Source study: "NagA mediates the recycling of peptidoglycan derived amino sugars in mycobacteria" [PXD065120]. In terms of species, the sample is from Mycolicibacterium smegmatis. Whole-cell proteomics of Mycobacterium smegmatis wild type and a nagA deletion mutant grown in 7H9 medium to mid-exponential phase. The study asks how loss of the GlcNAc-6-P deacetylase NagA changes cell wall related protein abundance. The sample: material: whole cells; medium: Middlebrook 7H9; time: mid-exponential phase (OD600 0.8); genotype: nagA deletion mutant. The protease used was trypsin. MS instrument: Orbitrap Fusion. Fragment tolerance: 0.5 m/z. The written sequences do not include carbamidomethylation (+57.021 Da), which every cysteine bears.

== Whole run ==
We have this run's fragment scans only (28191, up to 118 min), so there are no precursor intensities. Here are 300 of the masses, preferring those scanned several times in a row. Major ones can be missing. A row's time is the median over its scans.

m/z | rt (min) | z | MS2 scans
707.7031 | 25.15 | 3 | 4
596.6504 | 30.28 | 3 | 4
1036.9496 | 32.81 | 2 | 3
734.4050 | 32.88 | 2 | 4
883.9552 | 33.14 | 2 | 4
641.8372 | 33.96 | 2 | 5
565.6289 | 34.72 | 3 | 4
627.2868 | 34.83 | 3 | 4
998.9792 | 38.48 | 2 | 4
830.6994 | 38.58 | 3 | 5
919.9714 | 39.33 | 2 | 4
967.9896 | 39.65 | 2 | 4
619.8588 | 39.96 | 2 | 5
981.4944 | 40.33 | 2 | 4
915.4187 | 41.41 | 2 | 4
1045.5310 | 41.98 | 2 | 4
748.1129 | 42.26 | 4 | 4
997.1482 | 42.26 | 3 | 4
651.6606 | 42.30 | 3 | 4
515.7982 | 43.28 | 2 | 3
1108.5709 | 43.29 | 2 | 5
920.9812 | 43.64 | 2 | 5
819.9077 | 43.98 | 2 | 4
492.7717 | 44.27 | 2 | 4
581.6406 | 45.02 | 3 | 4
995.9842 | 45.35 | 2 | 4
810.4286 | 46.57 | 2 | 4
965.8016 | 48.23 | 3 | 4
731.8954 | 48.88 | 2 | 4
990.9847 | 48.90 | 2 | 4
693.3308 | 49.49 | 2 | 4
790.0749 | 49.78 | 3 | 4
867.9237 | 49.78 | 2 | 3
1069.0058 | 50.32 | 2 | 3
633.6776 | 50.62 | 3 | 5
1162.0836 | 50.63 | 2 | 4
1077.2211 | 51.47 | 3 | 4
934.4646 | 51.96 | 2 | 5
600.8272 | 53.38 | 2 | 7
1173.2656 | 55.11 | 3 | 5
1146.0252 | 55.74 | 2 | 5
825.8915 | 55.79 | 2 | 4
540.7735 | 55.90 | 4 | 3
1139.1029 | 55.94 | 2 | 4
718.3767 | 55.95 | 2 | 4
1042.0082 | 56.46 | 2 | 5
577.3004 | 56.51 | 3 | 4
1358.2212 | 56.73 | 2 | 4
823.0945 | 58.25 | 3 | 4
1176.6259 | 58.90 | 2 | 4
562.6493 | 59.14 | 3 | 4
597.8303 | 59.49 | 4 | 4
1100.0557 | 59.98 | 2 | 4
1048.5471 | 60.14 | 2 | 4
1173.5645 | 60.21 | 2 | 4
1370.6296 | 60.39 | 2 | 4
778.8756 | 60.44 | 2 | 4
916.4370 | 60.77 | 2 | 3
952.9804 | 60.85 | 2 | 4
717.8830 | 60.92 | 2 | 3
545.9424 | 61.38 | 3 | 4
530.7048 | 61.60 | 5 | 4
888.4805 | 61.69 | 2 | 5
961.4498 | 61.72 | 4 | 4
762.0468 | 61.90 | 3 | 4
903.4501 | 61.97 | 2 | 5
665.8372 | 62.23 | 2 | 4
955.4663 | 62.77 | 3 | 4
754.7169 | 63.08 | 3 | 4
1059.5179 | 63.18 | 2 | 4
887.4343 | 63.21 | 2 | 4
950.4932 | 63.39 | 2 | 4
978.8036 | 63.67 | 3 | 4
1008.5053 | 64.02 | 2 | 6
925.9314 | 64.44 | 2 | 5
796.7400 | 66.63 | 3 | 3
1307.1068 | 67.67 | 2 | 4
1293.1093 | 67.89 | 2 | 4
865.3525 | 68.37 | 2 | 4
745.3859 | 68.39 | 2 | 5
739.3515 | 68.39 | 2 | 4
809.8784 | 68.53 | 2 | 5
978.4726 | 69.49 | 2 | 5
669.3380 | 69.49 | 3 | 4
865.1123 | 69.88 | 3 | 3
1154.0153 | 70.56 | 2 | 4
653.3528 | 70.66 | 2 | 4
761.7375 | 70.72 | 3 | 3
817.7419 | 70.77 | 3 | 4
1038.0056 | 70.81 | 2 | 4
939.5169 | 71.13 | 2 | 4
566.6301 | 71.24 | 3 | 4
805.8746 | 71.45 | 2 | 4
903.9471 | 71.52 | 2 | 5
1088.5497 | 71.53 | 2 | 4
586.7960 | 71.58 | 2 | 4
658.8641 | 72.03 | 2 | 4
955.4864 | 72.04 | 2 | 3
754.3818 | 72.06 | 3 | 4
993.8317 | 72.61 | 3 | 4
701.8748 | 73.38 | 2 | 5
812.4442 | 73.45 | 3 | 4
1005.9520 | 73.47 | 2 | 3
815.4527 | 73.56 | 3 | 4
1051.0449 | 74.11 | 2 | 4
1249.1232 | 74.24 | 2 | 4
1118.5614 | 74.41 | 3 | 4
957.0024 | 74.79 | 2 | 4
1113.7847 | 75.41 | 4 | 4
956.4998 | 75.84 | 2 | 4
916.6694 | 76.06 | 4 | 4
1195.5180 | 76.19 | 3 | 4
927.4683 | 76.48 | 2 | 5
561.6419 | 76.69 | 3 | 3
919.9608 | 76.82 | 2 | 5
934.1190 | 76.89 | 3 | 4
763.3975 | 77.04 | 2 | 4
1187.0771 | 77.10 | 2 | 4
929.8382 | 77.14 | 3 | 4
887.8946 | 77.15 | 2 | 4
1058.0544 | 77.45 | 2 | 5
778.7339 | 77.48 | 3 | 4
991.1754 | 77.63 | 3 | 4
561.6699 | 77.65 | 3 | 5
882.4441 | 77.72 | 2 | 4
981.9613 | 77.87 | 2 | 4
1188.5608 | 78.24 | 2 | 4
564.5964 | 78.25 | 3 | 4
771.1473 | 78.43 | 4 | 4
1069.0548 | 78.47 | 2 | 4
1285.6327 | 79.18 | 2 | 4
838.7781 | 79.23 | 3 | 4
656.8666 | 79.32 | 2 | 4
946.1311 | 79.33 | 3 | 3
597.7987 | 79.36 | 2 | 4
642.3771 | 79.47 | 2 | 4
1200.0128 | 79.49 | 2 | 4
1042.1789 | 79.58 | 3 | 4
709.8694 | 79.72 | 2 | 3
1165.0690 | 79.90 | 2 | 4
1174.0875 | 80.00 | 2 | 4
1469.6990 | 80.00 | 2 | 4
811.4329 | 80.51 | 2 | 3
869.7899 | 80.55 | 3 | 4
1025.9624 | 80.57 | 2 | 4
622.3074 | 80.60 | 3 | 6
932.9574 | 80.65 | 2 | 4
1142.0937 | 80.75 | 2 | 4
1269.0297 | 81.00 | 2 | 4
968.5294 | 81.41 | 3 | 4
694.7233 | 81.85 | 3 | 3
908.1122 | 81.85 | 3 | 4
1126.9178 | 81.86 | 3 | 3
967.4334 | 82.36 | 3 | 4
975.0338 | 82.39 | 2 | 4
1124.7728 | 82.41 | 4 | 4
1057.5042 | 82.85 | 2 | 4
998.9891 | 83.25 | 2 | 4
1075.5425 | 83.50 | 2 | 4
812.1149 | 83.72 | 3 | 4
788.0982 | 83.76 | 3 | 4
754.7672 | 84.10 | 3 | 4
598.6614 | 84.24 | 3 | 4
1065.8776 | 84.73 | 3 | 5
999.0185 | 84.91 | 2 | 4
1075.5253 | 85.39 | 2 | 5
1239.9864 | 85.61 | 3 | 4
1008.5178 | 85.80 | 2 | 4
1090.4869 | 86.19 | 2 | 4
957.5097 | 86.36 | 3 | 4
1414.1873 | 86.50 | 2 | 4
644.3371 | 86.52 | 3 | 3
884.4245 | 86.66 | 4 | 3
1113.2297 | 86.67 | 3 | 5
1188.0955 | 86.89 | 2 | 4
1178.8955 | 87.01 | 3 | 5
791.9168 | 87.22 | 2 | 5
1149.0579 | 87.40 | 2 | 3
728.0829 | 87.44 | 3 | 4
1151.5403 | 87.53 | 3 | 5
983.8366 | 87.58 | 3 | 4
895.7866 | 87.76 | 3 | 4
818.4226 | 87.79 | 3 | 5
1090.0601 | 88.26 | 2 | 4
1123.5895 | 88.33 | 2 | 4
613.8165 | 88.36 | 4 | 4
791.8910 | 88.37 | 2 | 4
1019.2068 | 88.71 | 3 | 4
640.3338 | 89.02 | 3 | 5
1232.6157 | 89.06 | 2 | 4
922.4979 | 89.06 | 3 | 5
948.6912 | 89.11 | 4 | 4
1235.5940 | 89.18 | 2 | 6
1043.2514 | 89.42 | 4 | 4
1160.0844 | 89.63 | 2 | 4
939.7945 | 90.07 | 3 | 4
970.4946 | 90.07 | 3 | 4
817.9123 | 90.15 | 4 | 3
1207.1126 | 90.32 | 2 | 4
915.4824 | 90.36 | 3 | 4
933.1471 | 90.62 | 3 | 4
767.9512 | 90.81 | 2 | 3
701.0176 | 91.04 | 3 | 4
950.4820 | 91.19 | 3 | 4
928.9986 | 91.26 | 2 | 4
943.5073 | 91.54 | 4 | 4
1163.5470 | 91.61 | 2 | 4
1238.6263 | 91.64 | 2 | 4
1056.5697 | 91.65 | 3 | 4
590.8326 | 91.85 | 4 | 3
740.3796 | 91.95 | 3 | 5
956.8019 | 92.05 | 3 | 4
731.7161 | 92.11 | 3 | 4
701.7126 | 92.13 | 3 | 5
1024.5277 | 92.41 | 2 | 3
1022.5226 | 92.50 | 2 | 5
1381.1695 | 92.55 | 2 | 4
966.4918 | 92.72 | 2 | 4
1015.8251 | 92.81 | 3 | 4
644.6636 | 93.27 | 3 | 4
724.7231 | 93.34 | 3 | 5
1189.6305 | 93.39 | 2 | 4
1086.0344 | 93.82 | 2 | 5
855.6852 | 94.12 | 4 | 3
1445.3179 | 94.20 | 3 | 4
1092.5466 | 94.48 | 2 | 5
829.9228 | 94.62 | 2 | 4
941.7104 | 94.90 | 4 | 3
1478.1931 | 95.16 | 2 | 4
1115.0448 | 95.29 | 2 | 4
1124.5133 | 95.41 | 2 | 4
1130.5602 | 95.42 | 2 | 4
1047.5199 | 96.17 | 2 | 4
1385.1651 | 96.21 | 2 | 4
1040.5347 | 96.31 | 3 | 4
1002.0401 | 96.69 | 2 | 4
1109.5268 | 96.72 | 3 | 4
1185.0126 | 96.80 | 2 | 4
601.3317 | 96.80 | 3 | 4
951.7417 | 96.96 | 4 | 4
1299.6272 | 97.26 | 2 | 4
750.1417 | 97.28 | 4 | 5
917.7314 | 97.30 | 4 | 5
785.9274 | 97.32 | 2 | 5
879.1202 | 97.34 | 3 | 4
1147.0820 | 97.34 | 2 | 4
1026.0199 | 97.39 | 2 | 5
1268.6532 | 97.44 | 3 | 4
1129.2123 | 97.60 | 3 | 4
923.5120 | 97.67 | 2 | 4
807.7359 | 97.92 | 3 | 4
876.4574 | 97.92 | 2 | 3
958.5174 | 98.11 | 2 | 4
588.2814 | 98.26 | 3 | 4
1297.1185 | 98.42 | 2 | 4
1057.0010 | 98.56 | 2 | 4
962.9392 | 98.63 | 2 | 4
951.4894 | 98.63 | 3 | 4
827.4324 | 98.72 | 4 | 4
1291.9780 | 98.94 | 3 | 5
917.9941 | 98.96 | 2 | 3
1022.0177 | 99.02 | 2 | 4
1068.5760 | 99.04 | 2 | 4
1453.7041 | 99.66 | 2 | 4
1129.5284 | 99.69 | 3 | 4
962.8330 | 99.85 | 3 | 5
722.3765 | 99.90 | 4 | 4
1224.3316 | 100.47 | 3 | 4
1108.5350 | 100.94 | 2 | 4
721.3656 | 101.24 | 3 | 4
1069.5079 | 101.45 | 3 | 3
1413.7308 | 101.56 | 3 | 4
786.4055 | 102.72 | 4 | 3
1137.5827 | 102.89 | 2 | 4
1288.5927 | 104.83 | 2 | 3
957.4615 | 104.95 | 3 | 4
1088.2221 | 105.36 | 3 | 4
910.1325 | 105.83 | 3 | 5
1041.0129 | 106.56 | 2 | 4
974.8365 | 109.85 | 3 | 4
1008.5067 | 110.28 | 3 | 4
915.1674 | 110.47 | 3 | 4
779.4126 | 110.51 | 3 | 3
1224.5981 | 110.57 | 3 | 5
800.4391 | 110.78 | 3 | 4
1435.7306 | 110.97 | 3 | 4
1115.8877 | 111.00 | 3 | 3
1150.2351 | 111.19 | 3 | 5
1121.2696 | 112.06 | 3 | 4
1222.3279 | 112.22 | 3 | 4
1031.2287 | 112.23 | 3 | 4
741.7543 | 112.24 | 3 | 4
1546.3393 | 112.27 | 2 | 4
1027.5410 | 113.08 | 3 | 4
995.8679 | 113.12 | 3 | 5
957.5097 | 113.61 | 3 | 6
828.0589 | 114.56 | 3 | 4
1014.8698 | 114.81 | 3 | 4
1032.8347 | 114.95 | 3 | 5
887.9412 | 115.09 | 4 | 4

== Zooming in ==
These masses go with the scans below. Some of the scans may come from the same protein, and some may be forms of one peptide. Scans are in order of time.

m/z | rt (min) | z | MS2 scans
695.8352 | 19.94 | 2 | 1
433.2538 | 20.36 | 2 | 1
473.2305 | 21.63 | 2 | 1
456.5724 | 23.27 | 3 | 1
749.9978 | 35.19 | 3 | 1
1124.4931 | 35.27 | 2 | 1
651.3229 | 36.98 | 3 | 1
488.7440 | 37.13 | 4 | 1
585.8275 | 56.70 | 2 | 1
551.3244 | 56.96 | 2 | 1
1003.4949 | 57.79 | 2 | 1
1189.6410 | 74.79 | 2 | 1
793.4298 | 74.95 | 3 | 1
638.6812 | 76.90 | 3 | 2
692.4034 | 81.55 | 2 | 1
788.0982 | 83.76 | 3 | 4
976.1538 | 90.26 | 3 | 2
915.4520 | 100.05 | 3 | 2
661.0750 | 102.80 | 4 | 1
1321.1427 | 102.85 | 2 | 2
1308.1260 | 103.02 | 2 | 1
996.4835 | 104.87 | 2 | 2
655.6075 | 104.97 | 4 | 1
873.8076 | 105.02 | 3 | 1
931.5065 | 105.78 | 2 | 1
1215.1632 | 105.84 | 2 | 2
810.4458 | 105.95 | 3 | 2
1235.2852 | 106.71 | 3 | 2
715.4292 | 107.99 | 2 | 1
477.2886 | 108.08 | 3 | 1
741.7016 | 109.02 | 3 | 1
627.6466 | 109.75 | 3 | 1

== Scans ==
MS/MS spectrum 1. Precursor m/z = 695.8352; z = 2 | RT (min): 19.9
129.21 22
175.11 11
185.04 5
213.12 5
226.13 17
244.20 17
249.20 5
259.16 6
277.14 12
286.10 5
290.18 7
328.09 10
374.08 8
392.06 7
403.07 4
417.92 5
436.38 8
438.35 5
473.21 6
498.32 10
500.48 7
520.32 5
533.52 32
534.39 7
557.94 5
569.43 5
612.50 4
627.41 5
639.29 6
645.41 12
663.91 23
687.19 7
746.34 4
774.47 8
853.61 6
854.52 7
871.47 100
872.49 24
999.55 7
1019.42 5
Matched peaks: y1 +R at 175.11; y4 +VAQ at 473.21; y6 +TA at 645.41; y7 +E at 774.47; y8 +P at 871.47; y8 2+ at 436.38; y10 2+ +DK at 557.94; b2 +M(+15.99)E at 277.14; b3 +D at 392.06; b4 +K at 520.32; b6 +PE at 746.34; y2-NH3 at 286.10; y6-H2O at 627.41; y8-NH3 at 854.52; b2-H2O at 259.16; a2 at 249.20; y3 or b3-H2O at 374.08; y8 iso1 at 872.49
What it could be:
  M(+15.99)EDKPETAVAQR, 99%
From: Adenylate kinase (MSMEG_3942, A0QZ93)

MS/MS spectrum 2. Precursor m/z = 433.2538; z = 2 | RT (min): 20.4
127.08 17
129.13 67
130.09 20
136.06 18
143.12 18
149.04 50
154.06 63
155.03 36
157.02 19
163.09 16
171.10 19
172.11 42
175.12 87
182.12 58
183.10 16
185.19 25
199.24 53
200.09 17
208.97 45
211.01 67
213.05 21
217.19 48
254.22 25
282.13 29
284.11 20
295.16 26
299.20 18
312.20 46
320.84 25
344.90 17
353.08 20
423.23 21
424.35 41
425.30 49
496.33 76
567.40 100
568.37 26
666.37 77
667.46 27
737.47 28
Matched peaks: y1 +R at 175.12; y2 +H at 312.20; y3 +I at 425.30; y4 +A at 496.33; y5 +A at 567.40; y5 2+ at 284.11; y6 +V at 666.37; y7 +A at 737.47; b2 +QA at 200.09; b3 +V at 299.20; y2-NH3 at 295.16; b2-H2O at 182.12; b3-NH3 at 282.13; b5-H2O at 423.23; a2 at 172.11; precursor-H2O 2+ at 424.35; y5 iso1 at 568.37; y6 iso1 at 667.46
What it could be:
  QAVAAIHR, 99%
From: Signal peptide peptidase SppA, 67K type (sppA, A0QSH0)

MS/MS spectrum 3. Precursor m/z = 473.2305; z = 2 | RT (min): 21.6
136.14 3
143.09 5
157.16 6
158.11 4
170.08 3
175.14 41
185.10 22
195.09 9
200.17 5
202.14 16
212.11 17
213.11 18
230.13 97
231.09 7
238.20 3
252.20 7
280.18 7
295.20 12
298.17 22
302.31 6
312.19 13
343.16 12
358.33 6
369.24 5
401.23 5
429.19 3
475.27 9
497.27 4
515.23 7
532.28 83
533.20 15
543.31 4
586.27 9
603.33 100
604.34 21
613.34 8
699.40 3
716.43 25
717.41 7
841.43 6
Matched peaks: y1 +R at 175.14; y2 +H at 312.19; y3 +Y at 475.27; y4 +G at 532.28; y5 +A at 603.33; y5 2+ at 302.31; y6 +L at 716.43; b2 +DN at 230.13; b3 +L at 343.16; y1-H2O at 157.16; y2-NH3 at 295.20; y4-NH3 at 515.23; y5-NH3 at 586.27; y6-NH3 at 699.40; b2-H2O at 212.11; b2-NH3 at 213.11; a2 at 202.14; imm. Y at 136.14; y4 iso1 at 533.20; y5 iso1 at 604.34; y6 iso1 at 717.41
What it could be:
  DNLAGYHR, 99%
From: Acyl-acyl-carrier protein desaturase DesA2 (desA2, I7GF12)

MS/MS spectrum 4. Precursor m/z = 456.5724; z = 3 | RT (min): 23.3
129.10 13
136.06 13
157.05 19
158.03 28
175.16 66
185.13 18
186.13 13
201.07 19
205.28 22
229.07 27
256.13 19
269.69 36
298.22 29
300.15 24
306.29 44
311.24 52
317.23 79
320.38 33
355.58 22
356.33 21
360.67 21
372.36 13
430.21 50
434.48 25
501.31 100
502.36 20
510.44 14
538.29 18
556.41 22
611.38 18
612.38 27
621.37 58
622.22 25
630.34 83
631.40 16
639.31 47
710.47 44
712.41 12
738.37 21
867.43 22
Matched peaks: y1 +R at 175.16; y3 +AA at 317.23; y4 +I at 430.21; y5 +A at 501.31; y6 +E at 630.34; b3 2+ +HRD at 205.28; b4 +E at 538.29; b4 2+ at 269.69; b5 +T at 639.31; b5 2+ at 320.38; b6 +V at 738.37; b7 +E at 867.43; b7 2+ at 434.48; y1-H2O at 157.05; y3-NH3 at 300.15; y6-H2O at 612.38; y7-NH3 at 712.41; y7-H2O 2+ at 356.33; b5-H2O at 621.37; b6-H2O 2+ at 360.67; y5 iso1 at 502.36; b5-H2O iso1 at 622.22; y6 iso1 at 631.40
What it could be:
  HRDETVEAIAAR, 99%
From: Acyl-acyl-carrier protein desaturase DesA2 (desA2, I7GF12)

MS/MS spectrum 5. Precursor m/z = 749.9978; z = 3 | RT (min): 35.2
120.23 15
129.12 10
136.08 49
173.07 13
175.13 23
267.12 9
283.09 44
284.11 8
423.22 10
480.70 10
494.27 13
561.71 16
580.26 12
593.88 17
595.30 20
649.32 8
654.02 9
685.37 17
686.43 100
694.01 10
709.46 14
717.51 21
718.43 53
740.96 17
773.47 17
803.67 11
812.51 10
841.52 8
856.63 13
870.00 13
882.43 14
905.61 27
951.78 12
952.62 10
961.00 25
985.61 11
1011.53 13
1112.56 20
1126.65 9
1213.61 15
Matched peaks: y1 +R at 175.13; y4 +GYV at 494.27; y8 at 882.43; y9 +E at 1011.53; y10 +T at 1112.56; y11 +T at 1213.61; y15 2+ at 812.51; y16 2+ +D at 870.00; y17 2+ +A at 905.61; a2 at 283.09; imm. F at 120.23; imm. Y at 136.08
What it could be:
  YFQADGESHTTEGTTEGYVR, 90%
From: Peptidase S9 prolyl oligopeptidase catalytic domain-containing protein (MSMEI_4602, I7FQM8)

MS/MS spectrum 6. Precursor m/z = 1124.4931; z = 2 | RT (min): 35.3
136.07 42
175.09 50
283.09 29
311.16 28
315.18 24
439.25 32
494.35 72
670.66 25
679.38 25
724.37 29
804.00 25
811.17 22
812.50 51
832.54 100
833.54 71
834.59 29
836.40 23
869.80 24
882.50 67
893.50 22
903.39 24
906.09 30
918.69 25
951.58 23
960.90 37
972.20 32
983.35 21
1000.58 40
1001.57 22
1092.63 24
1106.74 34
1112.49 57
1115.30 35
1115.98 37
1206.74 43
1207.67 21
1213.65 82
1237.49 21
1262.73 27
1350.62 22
The same neutral mass as scan 5, in a different charge state and at about the same time. Shared peaks include that scan's y1, y4, y8, y10, y11 and y15 2+.
Matched peaks: y1 +R at 175.09; y4 +GYV at 494.35; y6 +TE at 724.37; y8 +GT at 882.50; y10 +TE at 1112.49; y11 +T at 1213.65; y12 +H at 1350.62; y15 2+ +GES at 812.50; b2 +YF at 311.16; b3 +Q at 439.25; b7 at 811.17; b11 at 1237.49; a2 at 283.09; precursor-H2O 2+ at 1115.98
What it could be:
  YFQADGESHTTEGTTEGYVR, 99%
From: Peptidase S9 prolyl oligopeptidase catalytic domain-containing protein (MSMEI_4602, I7FQM8)

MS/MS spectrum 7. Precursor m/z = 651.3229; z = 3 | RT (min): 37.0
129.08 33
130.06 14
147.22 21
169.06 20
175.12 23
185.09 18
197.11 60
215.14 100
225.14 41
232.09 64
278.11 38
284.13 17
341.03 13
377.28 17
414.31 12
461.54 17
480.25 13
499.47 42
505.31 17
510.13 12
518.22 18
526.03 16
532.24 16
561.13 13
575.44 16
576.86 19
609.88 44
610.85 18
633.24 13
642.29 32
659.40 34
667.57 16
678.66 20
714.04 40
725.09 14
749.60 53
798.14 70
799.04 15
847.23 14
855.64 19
Matched peaks: y1 +K at 147.22; y2 +M at 278.11; y3 +V at 377.28; y8 2+ at 499.47; y11 2+ +NED at 678.66; y12 2+ +A at 714.04; y13 2+ +A at 749.60; y14 2+ +P at 798.14; y15 2+ +D at 855.64; y1-H2O at 129.08; b2-H2O at 225.14; a2 at 215.14; b14 3+ or b5 at 526.03
What it could be:
  EIDPAANEDVRVEHVMK, 99%
From: Acyl-acyl-carrier protein desaturase DesA2 (desA2, I7GF12)

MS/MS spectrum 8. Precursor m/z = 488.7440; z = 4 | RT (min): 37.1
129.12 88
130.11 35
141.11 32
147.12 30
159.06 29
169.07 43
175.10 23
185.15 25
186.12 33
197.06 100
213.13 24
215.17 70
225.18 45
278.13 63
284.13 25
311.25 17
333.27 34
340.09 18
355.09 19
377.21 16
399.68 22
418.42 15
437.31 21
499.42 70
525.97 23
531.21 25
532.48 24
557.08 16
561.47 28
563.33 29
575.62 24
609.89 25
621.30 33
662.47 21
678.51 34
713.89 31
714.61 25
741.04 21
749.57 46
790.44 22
Same neutral mass as scan 7, in a different charge state and at about the same time. Recurring here: scan 7's y1, y2, y3, y8 2+, y11 2+, y12 2+ and y13 2+.
Matched peaks: y1 +K at 147.12; y2 +M at 278.13; y3 +V at 377.21; y8 2+ at 499.42; y8 3+ at 333.27; y9 2+ +D at 557.08; y10 2+ +E at 621.30; y11 2+ +N at 678.51; y12 2+ +A at 713.89; y13 2+ +A at 749.57; y14 3+ +P at 532.48; y1-H2O at 129.12; b3-H2O at 340.09; a2 at 215.17
What it could be:
  EIDPAANEDVRVEHVMK, 99%
From: Acyl-acyl-carrier protein desaturase DesA2 (desA2, I7GF12)

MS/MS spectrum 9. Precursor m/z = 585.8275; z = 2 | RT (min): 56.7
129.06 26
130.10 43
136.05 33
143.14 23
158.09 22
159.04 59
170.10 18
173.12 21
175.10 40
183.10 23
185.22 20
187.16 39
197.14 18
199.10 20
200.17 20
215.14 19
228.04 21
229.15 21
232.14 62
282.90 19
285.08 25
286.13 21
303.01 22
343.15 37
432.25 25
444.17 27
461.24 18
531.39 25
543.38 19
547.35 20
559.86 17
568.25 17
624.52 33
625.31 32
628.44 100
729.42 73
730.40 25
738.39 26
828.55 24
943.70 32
Matched peaks: y1 +R at 175.10; y4 +LGS at 432.25; y5 +V at 531.39; y6 +P at 628.44; y7 +T at 729.42; y8 +V at 828.55; y9 +D at 943.70; b3 +GGI at 228.04; b4 +D at 343.15; b6 +VT at 543.38; y1-NH3 at 158.09; a3 at 200.17; y7 iso1 at 730.40
What it could be:
  GGIDVTPVLGSR, 99%
From: Urea amidolyase related protein (MSMEI_0424, I7F5N2)

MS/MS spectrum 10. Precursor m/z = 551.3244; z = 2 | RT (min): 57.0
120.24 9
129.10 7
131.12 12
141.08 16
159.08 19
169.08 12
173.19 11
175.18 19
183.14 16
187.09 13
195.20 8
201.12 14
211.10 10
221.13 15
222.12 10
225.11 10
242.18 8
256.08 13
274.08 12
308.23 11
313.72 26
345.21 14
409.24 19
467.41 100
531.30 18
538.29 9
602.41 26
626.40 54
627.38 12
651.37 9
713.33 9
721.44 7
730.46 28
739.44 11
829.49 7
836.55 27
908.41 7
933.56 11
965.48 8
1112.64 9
Matched peaks: y1 +R at 175.18; y6 at 626.40; y6 2+ at 313.72; y7 +L at 739.44; y8 +P at 836.55; y9 +P at 933.56; y9 2+ at 467.41; b2 +PA at 169.08; y7-H2O at 721.44; b4-H2O at 345.21; a2 at 141.08; y6 iso1 at 627.38
What it could be:
  PAPPLPSLPGR, 99%
From: Signal peptide peptidase SppA, 67K type (sppA, A0QSH0)

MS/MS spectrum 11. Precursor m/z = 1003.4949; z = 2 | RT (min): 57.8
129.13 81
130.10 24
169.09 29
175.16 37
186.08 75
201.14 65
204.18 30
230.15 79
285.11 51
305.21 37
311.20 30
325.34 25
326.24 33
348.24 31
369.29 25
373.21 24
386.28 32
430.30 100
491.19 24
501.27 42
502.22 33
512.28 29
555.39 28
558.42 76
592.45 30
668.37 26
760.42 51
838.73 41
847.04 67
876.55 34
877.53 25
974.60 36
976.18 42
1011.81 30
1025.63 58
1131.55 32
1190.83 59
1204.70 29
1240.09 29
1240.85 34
Matched peaks: y3 +SAK at 305.21; y5 +AD at 491.19; y6 +T at 592.45; y10 at 1025.63; y17 2+ at 847.04; b2 +EA at 201.14; y1-H2O at 129.13
What it could be:
  EAIPGGNTQITGQFTADSAK, 90%
From: Protein translocase subunit SecD (secD, A0QWJ2)

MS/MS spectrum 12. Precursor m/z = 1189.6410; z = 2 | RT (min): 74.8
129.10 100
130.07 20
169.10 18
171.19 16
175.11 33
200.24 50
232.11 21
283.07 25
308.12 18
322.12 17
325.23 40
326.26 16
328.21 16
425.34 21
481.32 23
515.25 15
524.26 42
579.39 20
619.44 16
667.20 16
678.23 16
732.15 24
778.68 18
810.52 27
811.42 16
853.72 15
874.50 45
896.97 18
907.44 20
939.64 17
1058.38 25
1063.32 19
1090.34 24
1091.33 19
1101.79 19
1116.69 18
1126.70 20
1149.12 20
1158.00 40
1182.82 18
Matched peaks: y1 +R at 175.11; y2 +M(+15.99) at 322.12; y5 +AGE at 579.39; y6 +V at 678.23; y8 +PV at 874.50; y10 +LE at 1116.69; y20 2+ at 1090.34; b2 +AQ at 200.24; b3 +K at 328.21; b4 +P at 425.34; b5 +V at 524.26
What it could be:
  AQKPVPNALTLELEPVVAGEM(+15.99)R, 90%
From: Acyl-acyl-carrier protein desaturase DesA2 (desA2, I7GF12)

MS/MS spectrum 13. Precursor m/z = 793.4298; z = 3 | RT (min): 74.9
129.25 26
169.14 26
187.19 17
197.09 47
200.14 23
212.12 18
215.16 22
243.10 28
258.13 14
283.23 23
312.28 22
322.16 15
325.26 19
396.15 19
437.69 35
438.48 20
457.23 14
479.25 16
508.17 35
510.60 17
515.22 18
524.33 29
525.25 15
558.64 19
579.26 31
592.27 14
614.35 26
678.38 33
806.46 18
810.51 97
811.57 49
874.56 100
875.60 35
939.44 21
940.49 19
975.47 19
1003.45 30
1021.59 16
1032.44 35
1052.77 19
Same neutral mass as scan 12, at another charge and at about the same time. Recurring here: scan 12's b2, b5, y2, y5, y6 and y8.
Matched peaks: y2 +M(+15.99)R at 322.16; y4 +GE at 508.17; y5 +A at 579.26; y6 +V at 678.38; y8 +PV at 874.56; y8 2+ at 437.69; y9 +E at 1003.45; b2 +AQ at 200.14; b5 +KPV at 524.33; b8 +PNA at 806.46; y11-H2O 2+ at 614.35; y8 iso1 at 875.60
What it could be:
  AQKPVPNALTLELEPVVAGEM(+15.99)R, 99%
From: Acyl-acyl-carrier protein desaturase DesA2 (desA2, I7GF12)

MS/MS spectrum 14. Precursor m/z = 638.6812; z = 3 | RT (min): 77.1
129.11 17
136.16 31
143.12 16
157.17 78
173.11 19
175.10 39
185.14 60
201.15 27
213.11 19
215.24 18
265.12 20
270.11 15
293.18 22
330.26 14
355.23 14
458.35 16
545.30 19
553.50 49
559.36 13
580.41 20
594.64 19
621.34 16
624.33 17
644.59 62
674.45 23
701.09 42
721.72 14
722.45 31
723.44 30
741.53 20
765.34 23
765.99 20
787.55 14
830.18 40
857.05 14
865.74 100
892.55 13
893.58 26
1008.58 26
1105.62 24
Matched peaks: y1 +R at 175.10; y4 +DVR at 545.30; y10 2+ at 580.41; y12 2+ +GA at 644.59; y13 2+ +L at 701.09; y14 2+ +E at 765.34; y15 2+ +E at 830.18; y16 2+ +A at 865.74; b2 +AL at 185.14; a2 at 157.17
What it could be:
  ALAEELGAVVISTDDVRR, 99%
From: Adenylate kinase (MSMEG_3942, A0QZ93)

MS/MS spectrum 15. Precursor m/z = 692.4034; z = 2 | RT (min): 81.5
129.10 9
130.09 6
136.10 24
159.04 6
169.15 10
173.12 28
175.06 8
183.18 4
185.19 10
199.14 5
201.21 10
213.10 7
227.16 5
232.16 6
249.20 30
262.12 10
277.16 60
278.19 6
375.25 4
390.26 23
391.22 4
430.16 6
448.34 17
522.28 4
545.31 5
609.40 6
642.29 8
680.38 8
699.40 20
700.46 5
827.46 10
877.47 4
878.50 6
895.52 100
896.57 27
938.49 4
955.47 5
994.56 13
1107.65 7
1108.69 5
Matched peaks: y1 +R at 175.06; y5 at 545.31; y6 +P at 642.29; y7 +G at 699.40; y9 +PV at 895.52; y9 2+ at 448.34; y10 +V at 994.56; y11 +I at 1107.65; b2 +YL at 277.16; b3 +I at 390.26; b9 at 896.57; y9-H2O at 877.47; a2 at 249.20; b3 iso1 at 391.22; y7 iso1 at 700.46; y11 iso1 at 1108.69
What it could be:
  YLIVPVGPGALER, 99%
From: Phenazine biosynthesis protein PhzF (MSMEI_6598, I7GGP2)

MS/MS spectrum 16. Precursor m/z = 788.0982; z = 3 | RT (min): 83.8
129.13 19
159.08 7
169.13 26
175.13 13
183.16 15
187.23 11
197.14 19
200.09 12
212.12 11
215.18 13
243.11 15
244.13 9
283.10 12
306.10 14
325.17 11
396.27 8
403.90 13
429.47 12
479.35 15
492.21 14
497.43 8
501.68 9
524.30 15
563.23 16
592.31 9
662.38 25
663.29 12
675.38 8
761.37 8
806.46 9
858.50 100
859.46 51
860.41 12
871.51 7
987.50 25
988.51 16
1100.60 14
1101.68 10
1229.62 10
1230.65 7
Against scan 12, this peptide measures about 15.99 Da lighter. Recurring here: that scan's b2, b5 and y1. Moved by the same mass: scan 12's y2 to 306.10, y5 to 563.23, y6 to 662.38, y8 to 858.50, y10 to 1100.60.
Matched peaks: y1 +R at 175.13; y2 +M at 306.10; y4 +GE at 492.21; y5 +A at 563.23; y6 +V at 662.38; y7 +V at 761.37; y8 +P at 858.50; y9 +E at 987.50; y10 +L at 1100.60; y11 +E at 1229.62; y16 2+ at 871.51; b2 +AQ at 200.09; b5 +KPV at 524.30; b8 +PNA at 806.46; b8 2+ at 403.90; b2-NH3 at 183.16; y6 iso1 at 663.29; y8 iso1 at 859.46; y9 iso1 at 988.51; y10 iso1 at 1101.68; y11 iso1 at 1230.65
What it could be:
  AQKPVPNALTLELEPVVAGEMR, 99%
From: Acyl-acyl-carrier protein desaturase DesA2 (desA2, I7GF12)

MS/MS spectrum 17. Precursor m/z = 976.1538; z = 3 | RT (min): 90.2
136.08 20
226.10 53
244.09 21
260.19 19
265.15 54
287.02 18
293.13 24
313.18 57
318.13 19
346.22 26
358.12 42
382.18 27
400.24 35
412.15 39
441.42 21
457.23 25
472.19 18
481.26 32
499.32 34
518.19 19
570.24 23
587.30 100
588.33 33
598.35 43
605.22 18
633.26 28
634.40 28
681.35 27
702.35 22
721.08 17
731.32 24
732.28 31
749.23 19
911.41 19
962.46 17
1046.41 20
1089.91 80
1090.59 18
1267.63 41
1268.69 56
Matched peaks: y2 +LK at 260.19; y5 +PTE at 587.30; y6 +D at 702.35; y8 +LF at 962.46; y11 +PHA at 1267.63; y20 2+ at 1089.91; b2 +EY at 293.13; b7 at 749.23; y4-H2O at 472.19; y5-NH3 at 570.24; b3-H2O at 346.22; b5-H2O at 518.19; b6-NH3 at 633.26; b7-H2O at 731.32; b7-NH3 at 732.28; a2 at 265.15; imm. Y at 136.08; y5 iso1 at 588.33
What it could be:
  EYAGDNVPQSSVVIAEPHALFDPTELK, 90%
From: Acyl-CoA dehydrogenase (fadE24, I7FZC5)

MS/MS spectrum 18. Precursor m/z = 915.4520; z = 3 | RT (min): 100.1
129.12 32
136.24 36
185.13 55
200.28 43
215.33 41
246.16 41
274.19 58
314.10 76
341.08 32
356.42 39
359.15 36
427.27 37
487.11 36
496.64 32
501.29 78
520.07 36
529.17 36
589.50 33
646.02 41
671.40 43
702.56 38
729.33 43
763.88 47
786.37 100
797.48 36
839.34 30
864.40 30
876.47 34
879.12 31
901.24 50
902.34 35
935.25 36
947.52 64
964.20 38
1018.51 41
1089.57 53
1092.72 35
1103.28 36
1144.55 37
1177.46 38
Matched peaks: y3 +SPR at 359.15; y7 at 839.34; y20 2+ at 1103.28; b3 +EIA at 314.10; b4 +L at 427.27; imm. Y at 136.24
What it could be:
  EIALLPYDPGSTTDYGVILDDHSPR, 90%
From: Peptidase S9 prolyl oligopeptidase catalytic domain-containing protein (MSMEI_4602, I7FQM8)

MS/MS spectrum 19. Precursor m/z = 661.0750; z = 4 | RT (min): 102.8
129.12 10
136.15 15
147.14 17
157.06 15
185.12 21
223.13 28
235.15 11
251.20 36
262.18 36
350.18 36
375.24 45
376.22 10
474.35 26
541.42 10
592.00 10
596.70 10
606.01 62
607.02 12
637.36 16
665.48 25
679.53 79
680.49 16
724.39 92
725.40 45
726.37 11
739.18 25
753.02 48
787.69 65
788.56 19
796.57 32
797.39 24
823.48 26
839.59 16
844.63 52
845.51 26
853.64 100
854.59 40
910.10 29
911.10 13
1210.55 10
Matched peaks: y1 +K at 147.14; y2 +D at 262.18; y3 +L at 375.24; y4 +V at 474.35; y5 +Y at 637.36; y6 +S at 724.39; y7 +V at 823.48; b2 +IA at 185.12; b9 2+ at 541.42; b10 +E at 1210.55; b10 2+ at 606.01; b11 2+ +F at 679.53; b12 2+ +F at 753.02; b13 2+ +S at 796.57; b14 2+ +N at 853.64; b15 2+ +L at 910.10; y1-H2O at 129.12; b14-H2O 2+ at 844.63; a2 at 157.06; imm. Y at 136.15; y3 iso1 at 376.22; y6 iso1 at 725.40
What it could be:
  IATDEERHEEFFSNLVSYVLDK, 99%
From: Acyl-acyl-carrier protein desaturase DesA2 (desA2, I7GF12)

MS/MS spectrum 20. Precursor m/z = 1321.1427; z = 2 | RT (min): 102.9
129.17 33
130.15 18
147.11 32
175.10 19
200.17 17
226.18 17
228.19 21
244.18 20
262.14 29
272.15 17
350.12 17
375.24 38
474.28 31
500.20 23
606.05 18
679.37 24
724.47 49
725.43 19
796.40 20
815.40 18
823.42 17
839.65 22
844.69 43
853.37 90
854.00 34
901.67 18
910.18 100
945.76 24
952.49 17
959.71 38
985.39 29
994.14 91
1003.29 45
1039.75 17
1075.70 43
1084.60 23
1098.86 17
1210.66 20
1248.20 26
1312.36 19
The same neutral mass as scan 19, in a different charge state and at about the same time. Recurring here: that scan's b14 2+, b15 2+, y1, y2, y3, y4, y6 and y7.
Matched peaks: y1 +K at 147.11; y2 +D at 262.14; y3 +L at 375.24; y4 +V at 474.28; y6 +SY at 724.47; y7 +V at 823.42; b7 at 815.40; b8 +H at 952.49; b10 +EE at 1210.66; b11 2+ +F at 679.37; b13 2+ +FS at 796.40; b14 2+ +N at 853.37; b15 2+ +L at 910.18; b16 2+ +V at 959.71; b17 2+ +S at 1003.29; b18 2+ +Y at 1084.60; b21 2+ +VLD at 1248.20; y1-H2O at 129.17; y2-H2O at 244.18; precursor-H2O 2+ at 1312.36; y6 iso1 at 725.43
What it could be:
  IATDEERHEEFFSNLVSYVLDK, 99%
From: Acyl-acyl-carrier protein desaturase DesA2 (desA2, I7GF12)

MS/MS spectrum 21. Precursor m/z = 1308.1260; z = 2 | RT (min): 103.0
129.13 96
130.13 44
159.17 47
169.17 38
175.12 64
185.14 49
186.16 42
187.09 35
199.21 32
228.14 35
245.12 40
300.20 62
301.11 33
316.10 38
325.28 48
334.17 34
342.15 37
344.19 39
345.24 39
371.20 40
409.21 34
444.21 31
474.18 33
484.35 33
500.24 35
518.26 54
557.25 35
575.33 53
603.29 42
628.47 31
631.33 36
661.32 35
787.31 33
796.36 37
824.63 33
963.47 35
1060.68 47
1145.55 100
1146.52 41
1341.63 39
Matched peaks: y1 +R at 175.12; y4 +WTL at 575.33; y6 +PD at 787.31; y9 +PTC at 1145.55; y11 +PV at 1341.63; b5 at 518.26; b6 +I at 631.33; b5-H2O at 500.24; imm. W at 159.17; y9 iso1 at 1146.52
What it could be:
  AFGELIASGDPDTPVPTCPDWTLR, 90%
From: Mycothiol-dependent maleylpyruvate isomerase metal-binding domain-containing protein (MSMEI_0665, I7F6C2)

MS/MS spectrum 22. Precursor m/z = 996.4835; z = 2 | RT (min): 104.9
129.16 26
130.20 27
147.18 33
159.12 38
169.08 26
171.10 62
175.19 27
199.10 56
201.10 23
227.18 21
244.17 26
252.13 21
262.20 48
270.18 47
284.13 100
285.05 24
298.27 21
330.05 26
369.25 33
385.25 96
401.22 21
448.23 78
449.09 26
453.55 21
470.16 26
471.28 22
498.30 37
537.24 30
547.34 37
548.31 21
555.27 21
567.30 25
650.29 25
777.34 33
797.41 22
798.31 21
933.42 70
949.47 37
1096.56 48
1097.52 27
Matched peaks: y1 +K at 147.18; y2 +D at 262.20; y3 +W at 448.23; y4 +V at 547.34; y6 +TE at 777.34; y8 +GD at 949.47; y9 +F at 1096.56; b2 +TP at 199.10; b3 +A at 270.18; b4 +D at 385.25; b5 +L at 498.30; b6 +G at 555.27; b8 +LE at 797.41; y1-H2O at 129.16; y1-NH3 at 130.20; y2-H2O at 244.17; b3-H2O at 252.13; b6-H2O at 537.24; b7-H2O at 650.29; a2 at 171.10; imm. W at 159.12; y3 iso1 at 449.09; y9 iso1 at 1097.52
What it could be:
  TPADLGLEVFGDTEVWDK, 99%
From: Mycothiol-dependent maleylpyruvate isomerase metal-binding domain-containing protein (MSMEI_0665, I7F6C2)

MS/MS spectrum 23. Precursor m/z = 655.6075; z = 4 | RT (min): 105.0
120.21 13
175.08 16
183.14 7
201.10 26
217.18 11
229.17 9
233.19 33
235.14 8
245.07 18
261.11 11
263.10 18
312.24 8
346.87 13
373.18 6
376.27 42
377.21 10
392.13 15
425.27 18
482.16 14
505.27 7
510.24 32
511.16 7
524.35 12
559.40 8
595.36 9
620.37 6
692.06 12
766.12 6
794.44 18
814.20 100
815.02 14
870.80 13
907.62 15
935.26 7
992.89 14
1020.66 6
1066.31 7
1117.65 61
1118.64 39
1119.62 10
Matched peaks: y1 +R at 175.08; y2 +H at 312.24; y3 +L at 425.27; y4 +V at 524.35; y5 +A at 595.36; y8 +GAA at 794.44; y9 +I at 907.62; y10 +I at 1020.66; y11 +P at 1117.65; y11 2+ at 559.40; y14 2+ +AGH at 692.06; y16 2+ +PF at 814.20; y17 2+ +L at 870.80; y18 2+ +E at 935.26; y19 2+ +D at 992.89; y20 2+ +F at 1066.31; b2 +IF at 261.11; b3 +D at 376.27; a2 at 233.19; imm. F at 120.21; b3 iso1 at 377.21; y11 iso1 at 1118.64
What it could be:
  IFDLFDELPFAGHPIIGAAAVLHR, 99%
From: Phenazine biosynthesis protein PhzF (MSMEI_6598, I7GGP2)

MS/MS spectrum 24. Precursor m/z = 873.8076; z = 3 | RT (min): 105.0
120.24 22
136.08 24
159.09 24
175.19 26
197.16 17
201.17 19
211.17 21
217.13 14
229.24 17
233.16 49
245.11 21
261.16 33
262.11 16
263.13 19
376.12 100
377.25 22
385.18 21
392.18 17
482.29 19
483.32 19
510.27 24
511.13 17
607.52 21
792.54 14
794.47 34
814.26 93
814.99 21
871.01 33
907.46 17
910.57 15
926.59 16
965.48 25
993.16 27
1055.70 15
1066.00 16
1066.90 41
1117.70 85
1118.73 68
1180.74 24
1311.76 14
Same neutral mass as scan 23, at another charge and at about the same time. Shared peaks include scan 23's b3, y1, y8, y9, y11, y16 2+, y17 2+ and y20 2+.
Matched peaks: y1 +R at 175.19; y4 2+ +VLH at 263.13; y8 at 794.47; y9 +I at 907.46; y11 +PI at 1117.70; y13 +GH at 1311.76; y16 2+ +PFA at 814.26; y17 2+ +L at 871.01; y20 2+ +FDE at 1066.00; b2 +IF at 261.16; b3 +D at 376.12; b4 2+ +L at 245.11; a2 at 233.16; a8 at 965.48; b3 iso1 at 377.25; y11 iso1 at 1118.73
What it could be:
  IFDLFDELPFAGHPIIGAAAVLHR, 99%
From: Phenazine biosynthesis protein PhzF (MSMEI_6598, I7GGP2)

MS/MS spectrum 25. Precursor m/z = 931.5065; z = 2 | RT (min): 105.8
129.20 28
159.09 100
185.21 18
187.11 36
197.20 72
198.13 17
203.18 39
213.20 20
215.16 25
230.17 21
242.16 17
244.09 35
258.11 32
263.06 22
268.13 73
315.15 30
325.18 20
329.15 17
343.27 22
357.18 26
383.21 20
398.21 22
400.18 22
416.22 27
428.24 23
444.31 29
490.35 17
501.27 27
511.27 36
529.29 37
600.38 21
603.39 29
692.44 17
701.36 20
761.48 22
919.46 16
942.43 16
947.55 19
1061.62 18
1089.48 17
Matched peaks: y2 +LA at 203.18; y6 at 692.44; b2 +IT at 215.16; b5 +AWG at 529.29; y2-H2O at 185.21; b2-H2O at 197.20; b3-H2O at 268.13; b5-H2O at 511.27; a2 at 187.11; a3 at 258.11; a4 at 444.31; a5 at 501.27; imm. W at 159.09
What it could be:
  ITAWGLAGEASLKDFVLA, 60%
From: Acyl-acyl-carrier protein desaturase DesA2 (desA2, I7GF12), if the peptide is right

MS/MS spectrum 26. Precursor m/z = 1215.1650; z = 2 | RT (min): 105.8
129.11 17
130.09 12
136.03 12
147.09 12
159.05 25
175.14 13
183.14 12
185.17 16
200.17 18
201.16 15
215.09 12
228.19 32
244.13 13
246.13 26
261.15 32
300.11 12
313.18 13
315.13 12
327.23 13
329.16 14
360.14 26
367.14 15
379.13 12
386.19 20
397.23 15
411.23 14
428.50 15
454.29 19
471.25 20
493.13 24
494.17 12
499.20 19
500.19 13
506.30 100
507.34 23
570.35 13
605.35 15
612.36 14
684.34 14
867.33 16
Matched peaks: y1 +K at 147.09; y2 +V at 246.13; y4 +PY at 506.30; y5 +V at 605.35; b5 at 499.20; b6 +L at 612.36; y1-H2O at 129.11; y2-H2O at 228.19; a3 at 329.16; a5 at 471.25; imm. Y at 136.03; imm. W at 159.05; y4 iso1 at 507.34
What it could be:
  LGWAALAVGTSHAVLDYVVPYVK, 90%
From: Acyl-CoA dehydrogenase (fadE24, I7FZC5)

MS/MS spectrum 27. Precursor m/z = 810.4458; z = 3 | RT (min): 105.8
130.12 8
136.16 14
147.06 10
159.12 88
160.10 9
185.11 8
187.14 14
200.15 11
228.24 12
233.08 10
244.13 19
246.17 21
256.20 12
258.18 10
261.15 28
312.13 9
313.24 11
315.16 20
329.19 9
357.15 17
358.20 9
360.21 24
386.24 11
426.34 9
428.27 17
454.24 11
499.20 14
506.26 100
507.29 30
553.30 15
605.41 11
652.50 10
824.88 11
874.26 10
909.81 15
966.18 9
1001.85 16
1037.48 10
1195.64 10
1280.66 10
Same neutral mass as scan 26, in a different charge state and at about the same time. The peaks in common include that scan's b5, y1, y2, y4 and y5.
Matched peaks: y1 +K at 147.06; y2 +V at 246.17; y4 +PY at 506.26; y5 +V at 605.41; y15 2+ at 824.88; y16 2+ +V at 874.26; y17 2+ +A at 909.81; y18 2+ +L at 966.18; y20 2+ +AA at 1037.48; b3 +LGW at 357.15; b4 +A at 428.27; b5 +A at 499.20; y1-NH3 at 130.12; y2-H2O at 228.24; a3 at 329.19; imm. Y at 136.16; imm. W at 159.12; y4 iso1 at 507.29
What it could be:
  LGWAALAVGTSHAVLDYVVPYVK, 90%
From: Acyl-CoA dehydrogenase (fadE24, I7FZC5)

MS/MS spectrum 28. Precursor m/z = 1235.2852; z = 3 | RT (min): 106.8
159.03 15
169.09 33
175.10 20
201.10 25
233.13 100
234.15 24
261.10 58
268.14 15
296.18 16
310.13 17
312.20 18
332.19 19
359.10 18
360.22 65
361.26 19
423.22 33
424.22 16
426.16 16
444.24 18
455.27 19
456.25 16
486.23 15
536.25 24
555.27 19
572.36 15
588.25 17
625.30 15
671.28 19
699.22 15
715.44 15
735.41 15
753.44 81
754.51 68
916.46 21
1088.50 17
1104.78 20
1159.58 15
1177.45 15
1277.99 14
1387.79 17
Matched peaks: y4 at 444.24; y7 +PPD at 753.44; y8 +Y at 916.46; y10 +AT at 1088.50; y11 +A at 1159.58; y22 2+ at 1177.45; y24 2+ +AE at 1277.99; b2 +M(+15.99)I at 261.10; b3 +V at 360.22; y2-NH3 at 201.10; y7-H2O at 735.41; b6-H2O at 671.28; a2 at 233.13; a3 at 332.19; b3 iso1 at 361.26
What it could be:
  M(+15.99)IVETVNEFAAEILRPAAEEADEAATYPPDLIAK, 90%
From: Acyl-CoA dehydrogenase (fadE24, I7FZC5)

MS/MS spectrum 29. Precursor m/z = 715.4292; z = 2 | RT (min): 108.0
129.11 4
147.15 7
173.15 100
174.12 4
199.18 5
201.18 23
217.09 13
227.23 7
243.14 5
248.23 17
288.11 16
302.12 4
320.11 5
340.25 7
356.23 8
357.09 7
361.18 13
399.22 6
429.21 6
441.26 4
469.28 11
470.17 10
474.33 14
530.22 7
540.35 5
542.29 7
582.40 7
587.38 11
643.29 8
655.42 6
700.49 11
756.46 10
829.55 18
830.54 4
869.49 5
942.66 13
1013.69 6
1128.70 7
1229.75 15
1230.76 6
Matched peaks: y1 +K at 147.15; y2 +T at 248.23; y3 +I at 361.18; y4 +L at 474.33; y5 +L at 587.38; y6 +I at 700.49; y7 +E at 829.55; y8 +L at 942.66; y9 +A at 1013.69; y10 +D at 1128.70; y11 +T at 1229.75; b2 +SI at 201.18; b3 +T at 302.12; y1-H2O at 129.11; b4-H2O at 399.22; a2 at 173.15; y7 iso1 at 830.54; y11 iso1 at 1230.76
What it could be:
  SITDALEILLITK, 99%
From: Acyl-acyl-carrier protein desaturase DesA2 (desA2, I7GF12)

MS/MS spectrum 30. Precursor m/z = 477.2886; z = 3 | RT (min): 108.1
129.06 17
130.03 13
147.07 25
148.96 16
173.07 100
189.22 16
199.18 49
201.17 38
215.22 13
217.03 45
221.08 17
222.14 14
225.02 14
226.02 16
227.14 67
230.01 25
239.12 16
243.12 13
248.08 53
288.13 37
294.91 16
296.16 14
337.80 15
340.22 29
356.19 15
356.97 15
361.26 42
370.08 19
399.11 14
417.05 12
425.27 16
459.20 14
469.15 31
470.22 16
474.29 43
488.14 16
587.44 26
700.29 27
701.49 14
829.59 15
Same neutral mass as scan 29, in a different charge state and at about the same time. Recurring here: that scan's b2, y1, y2, y3, y4, y5 and y7.
Matched peaks: y1 +K at 147.07; y2 +T at 248.08; y3 +I at 361.26; y4 +L at 474.29; y5 +L at 587.44; y7 +EI at 829.59; b2 +SI at 201.17; b4 +TD at 417.05; b5 +A at 488.14; y1-H2O at 129.06; b4-H2O at 399.11; a2 at 173.07
What it could be:
  SITDALEILLITK, 99%
From: Acyl-acyl-carrier protein desaturase DesA2 (desA2, I7GF12)

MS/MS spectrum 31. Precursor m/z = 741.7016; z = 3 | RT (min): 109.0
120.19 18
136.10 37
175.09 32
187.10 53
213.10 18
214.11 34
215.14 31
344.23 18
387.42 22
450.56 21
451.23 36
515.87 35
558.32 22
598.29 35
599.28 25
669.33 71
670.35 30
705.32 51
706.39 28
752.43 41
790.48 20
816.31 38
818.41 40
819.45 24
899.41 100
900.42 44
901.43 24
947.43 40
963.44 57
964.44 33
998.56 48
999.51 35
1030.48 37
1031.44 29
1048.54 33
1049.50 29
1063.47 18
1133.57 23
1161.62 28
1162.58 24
Matched peaks: y1 +R at 175.09; y3 +FE at 451.23; y4 +F at 598.29; y5 +A at 669.33; y6 +M(+15.99) at 816.31; y7 +F at 963.44; b2 +AD at 187.10; b6 at 705.32; b7 +I at 818.41; b8 +E at 947.43; b9 +T at 1048.54; b10 +L at 1161.62; b9-H2O 2+ at 515.87; a7 at 790.48; a10 at 1133.57; imm. F at 120.19; y5 iso1 at 670.35; b6 iso1 at 706.39; b7 iso1 at 819.45; y7 iso1 at 964.44; b10 iso1 at 1162.58
What it could be:
  ADRFSQIETLVFM(+15.99)AFFER, 99%
From: Acyl-acyl-carrier protein desaturase DesA2 (desA2, I7GF12)

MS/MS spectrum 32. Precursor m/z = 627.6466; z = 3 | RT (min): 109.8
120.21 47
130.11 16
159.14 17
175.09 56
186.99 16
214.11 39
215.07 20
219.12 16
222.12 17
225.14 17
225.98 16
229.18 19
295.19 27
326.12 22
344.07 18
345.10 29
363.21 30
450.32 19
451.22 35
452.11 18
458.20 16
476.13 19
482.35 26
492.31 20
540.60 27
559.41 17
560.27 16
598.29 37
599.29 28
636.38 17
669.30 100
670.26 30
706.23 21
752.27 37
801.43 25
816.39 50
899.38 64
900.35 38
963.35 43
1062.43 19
Relative to scan 31, the neutral mass is about 342.16 Da lighter. The peaks in common include that scan's y1, y3, y4, y5, y6 and y7. Shifted by that mass: that scan's b6 to 363.21 (b3 here), b7 to 476.13 (b4 here), b9 to 706.23 (b6 here).
Matched peaks: y1 +R at 175.09; y3 +FE at 451.22; y4 +F at 598.29; y5 +A at 669.30; y6 +M(+15.99) at 816.39; y7 +F at 963.35; y7 2+ at 482.35; y8 +V at 1062.43; b3 +FSQ at 363.21; b4 +I at 476.13; b6 +ET at 706.23; b3-H2O at 345.10; b4-H2O at 458.20; b7-H2O at 801.43; imm. F at 120.21; y5 iso1 at 670.26
What it could be:
  FSQIETLVFM(+15.99)AFFER, 99%
From: Acyl-acyl-carrier protein desaturase DesA2 (desA2, I7GF12)

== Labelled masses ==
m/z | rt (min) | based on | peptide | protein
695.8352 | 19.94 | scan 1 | M(+15.99)EDKPETAVAQR | Adenylate kinase (A0QZ93)
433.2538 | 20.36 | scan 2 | QAVAAIHR | sppA
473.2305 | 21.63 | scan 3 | DNLAGYHR | desA2
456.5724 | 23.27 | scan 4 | HRDETVEAIAAR | desA2
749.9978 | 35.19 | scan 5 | YFQADGESHTTEGTTEGYVR | Peptidase S9 prolyl oligopeptidase catalytic domain-containing protein (I7FQM8)
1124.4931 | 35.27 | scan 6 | YFQADGESHTTEGTTEGYVR | Peptidase S9 prolyl oligopeptidase catalytic domain-containing protein (I7FQM8)
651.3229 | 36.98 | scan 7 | EIDPAANEDVRVEHVMK | desA2
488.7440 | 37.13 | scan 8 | EIDPAANEDVRVEHVMK | desA2
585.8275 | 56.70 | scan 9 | GGIDVTPVLGSR | Urea amidolyase related protein (I7F5N2)
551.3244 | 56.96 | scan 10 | PAPPLPSLPGR | sppA
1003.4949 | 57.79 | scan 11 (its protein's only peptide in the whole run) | EAIPGGNTQITGQFTADSAK | secD (rests on one peptide)
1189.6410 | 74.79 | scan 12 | AQKPVPNALTLELEPVVAGEM(+15.99)R | desA2
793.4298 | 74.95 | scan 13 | AQKPVPNALTLELEPVVAGEM(+15.99)R | desA2
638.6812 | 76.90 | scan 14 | ALAEELGAVVISTDDVRR | Adenylate kinase (A0QZ93)
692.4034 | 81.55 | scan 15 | YLIVPVGPGALER | Phenazine biosynthesis protein PhzF (I7GGP2)
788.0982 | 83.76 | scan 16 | AQKPVPNALTLELEPVVAGEMR | desA2
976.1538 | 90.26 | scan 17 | EYAGDNVPQSSVVIAEPHALFDPTELK | fadE24
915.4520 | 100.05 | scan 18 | EIALLPYDPGSTTDYGVILDDHSPR | Peptidase S9 prolyl oligopeptidase catalytic domain-containing protein (I7FQM8)
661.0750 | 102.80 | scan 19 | IATDEERHEEFFSNLVSYVLDK | desA2
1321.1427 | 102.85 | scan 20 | IATDEERHEEFFSNLVSYVLDK | desA2
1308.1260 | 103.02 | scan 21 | AFGELIASGDPDTPVPTCPDWTLR | Mycothiol-dependent maleylpyruvate isomerase metal-binding domain-containing protein (I7F6C2)
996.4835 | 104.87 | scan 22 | TPADLGLEVFGDTEVWDK | Mycothiol-dependent maleylpyruvate isomerase metal-binding domain-containing protein (I7F6C2)
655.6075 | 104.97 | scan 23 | IFDLFDELPFAGHPIIGAAAVLHR | Phenazine biosynthesis protein PhzF (I7GGP2)
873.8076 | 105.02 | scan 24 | IFDLFDELPFAGHPIIGAAAVLHR | Phenazine biosynthesis protein PhzF (I7GGP2)
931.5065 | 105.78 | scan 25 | ITAWGLAGEASLKDFVLA (uncertain) | desA2, if the peptide is right
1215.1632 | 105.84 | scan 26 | LGWAALAVGTSHAVLDYVVPYVK | fadE24
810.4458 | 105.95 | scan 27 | LGWAALAVGTSHAVLDYVVPYVK | fadE24
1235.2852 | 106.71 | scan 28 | M(+15.99)IVETVNEFAAEILRPAAEEADEAATYPPDLIAK | fadE24
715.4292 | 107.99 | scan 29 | SITDALEILLITK | desA2
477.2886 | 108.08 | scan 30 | SITDALEILLITK | desA2
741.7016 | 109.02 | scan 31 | ADRFSQIETLVFM(+15.99)AFFER | desA2
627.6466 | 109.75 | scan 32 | FSQIETLVFM(+15.99)AFFER | desA2

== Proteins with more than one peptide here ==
- Scans 1 and 14: 2 peptides of Adenylate kinase (MSMEG_3942, A0QZ93). These scans cover residues 1-12 and 341-358 of its 498 residues.
- Scans 2 and 10: 2 peptides of Signal peptide peptidase SppA, 67K type (sppA, A0QSH0). These scans cover residues 66-73 and 287-297 of its 594 residues.
- Scans 3, 4, 7, 8, 12, 13, 16, 19, 20, 29, 30, 31 and 32: 8 peptides of Acyl-acyl-carrier protein desaturase DesA2 (desA2, I7GF12). These scans cover residues 2-23, 64-84, 123-139, 143-160 and 185-218 of its 275 residues. Scan 25 may belong here too.
- Scans 5, 6 and 18: 2 peptides of Peptidase S9 prolyl oligopeptidase catalytic domain-containing protein (MSMEI_4602, I7FQM8). These scans cover residues 197-221 and 240-259 of its 643 residues.
- Scans 15, 23 and 24: 2 peptides of Phenazine biosynthesis protein PhzF (MSMEI_6598, I7GGP2). These scans cover residues 63-86 and 163-175 of its 290 residues.
- Scans 17, 26, 27 and 28: 3 peptides of Acyl-CoA dehydrogenase (fadE24, I7FZC5). These scans cover residues 112-145, 215-241 and 341-363 of its 465 residues.
- Scans 21 and 22: 2 peptides of Mycothiol-dependent maleylpyruvate isomerase metal-binding domain-containing protein (MSMEI_0665, I7F6C2). These scans cover residues 13-36 and 226-243 of its 250 residues.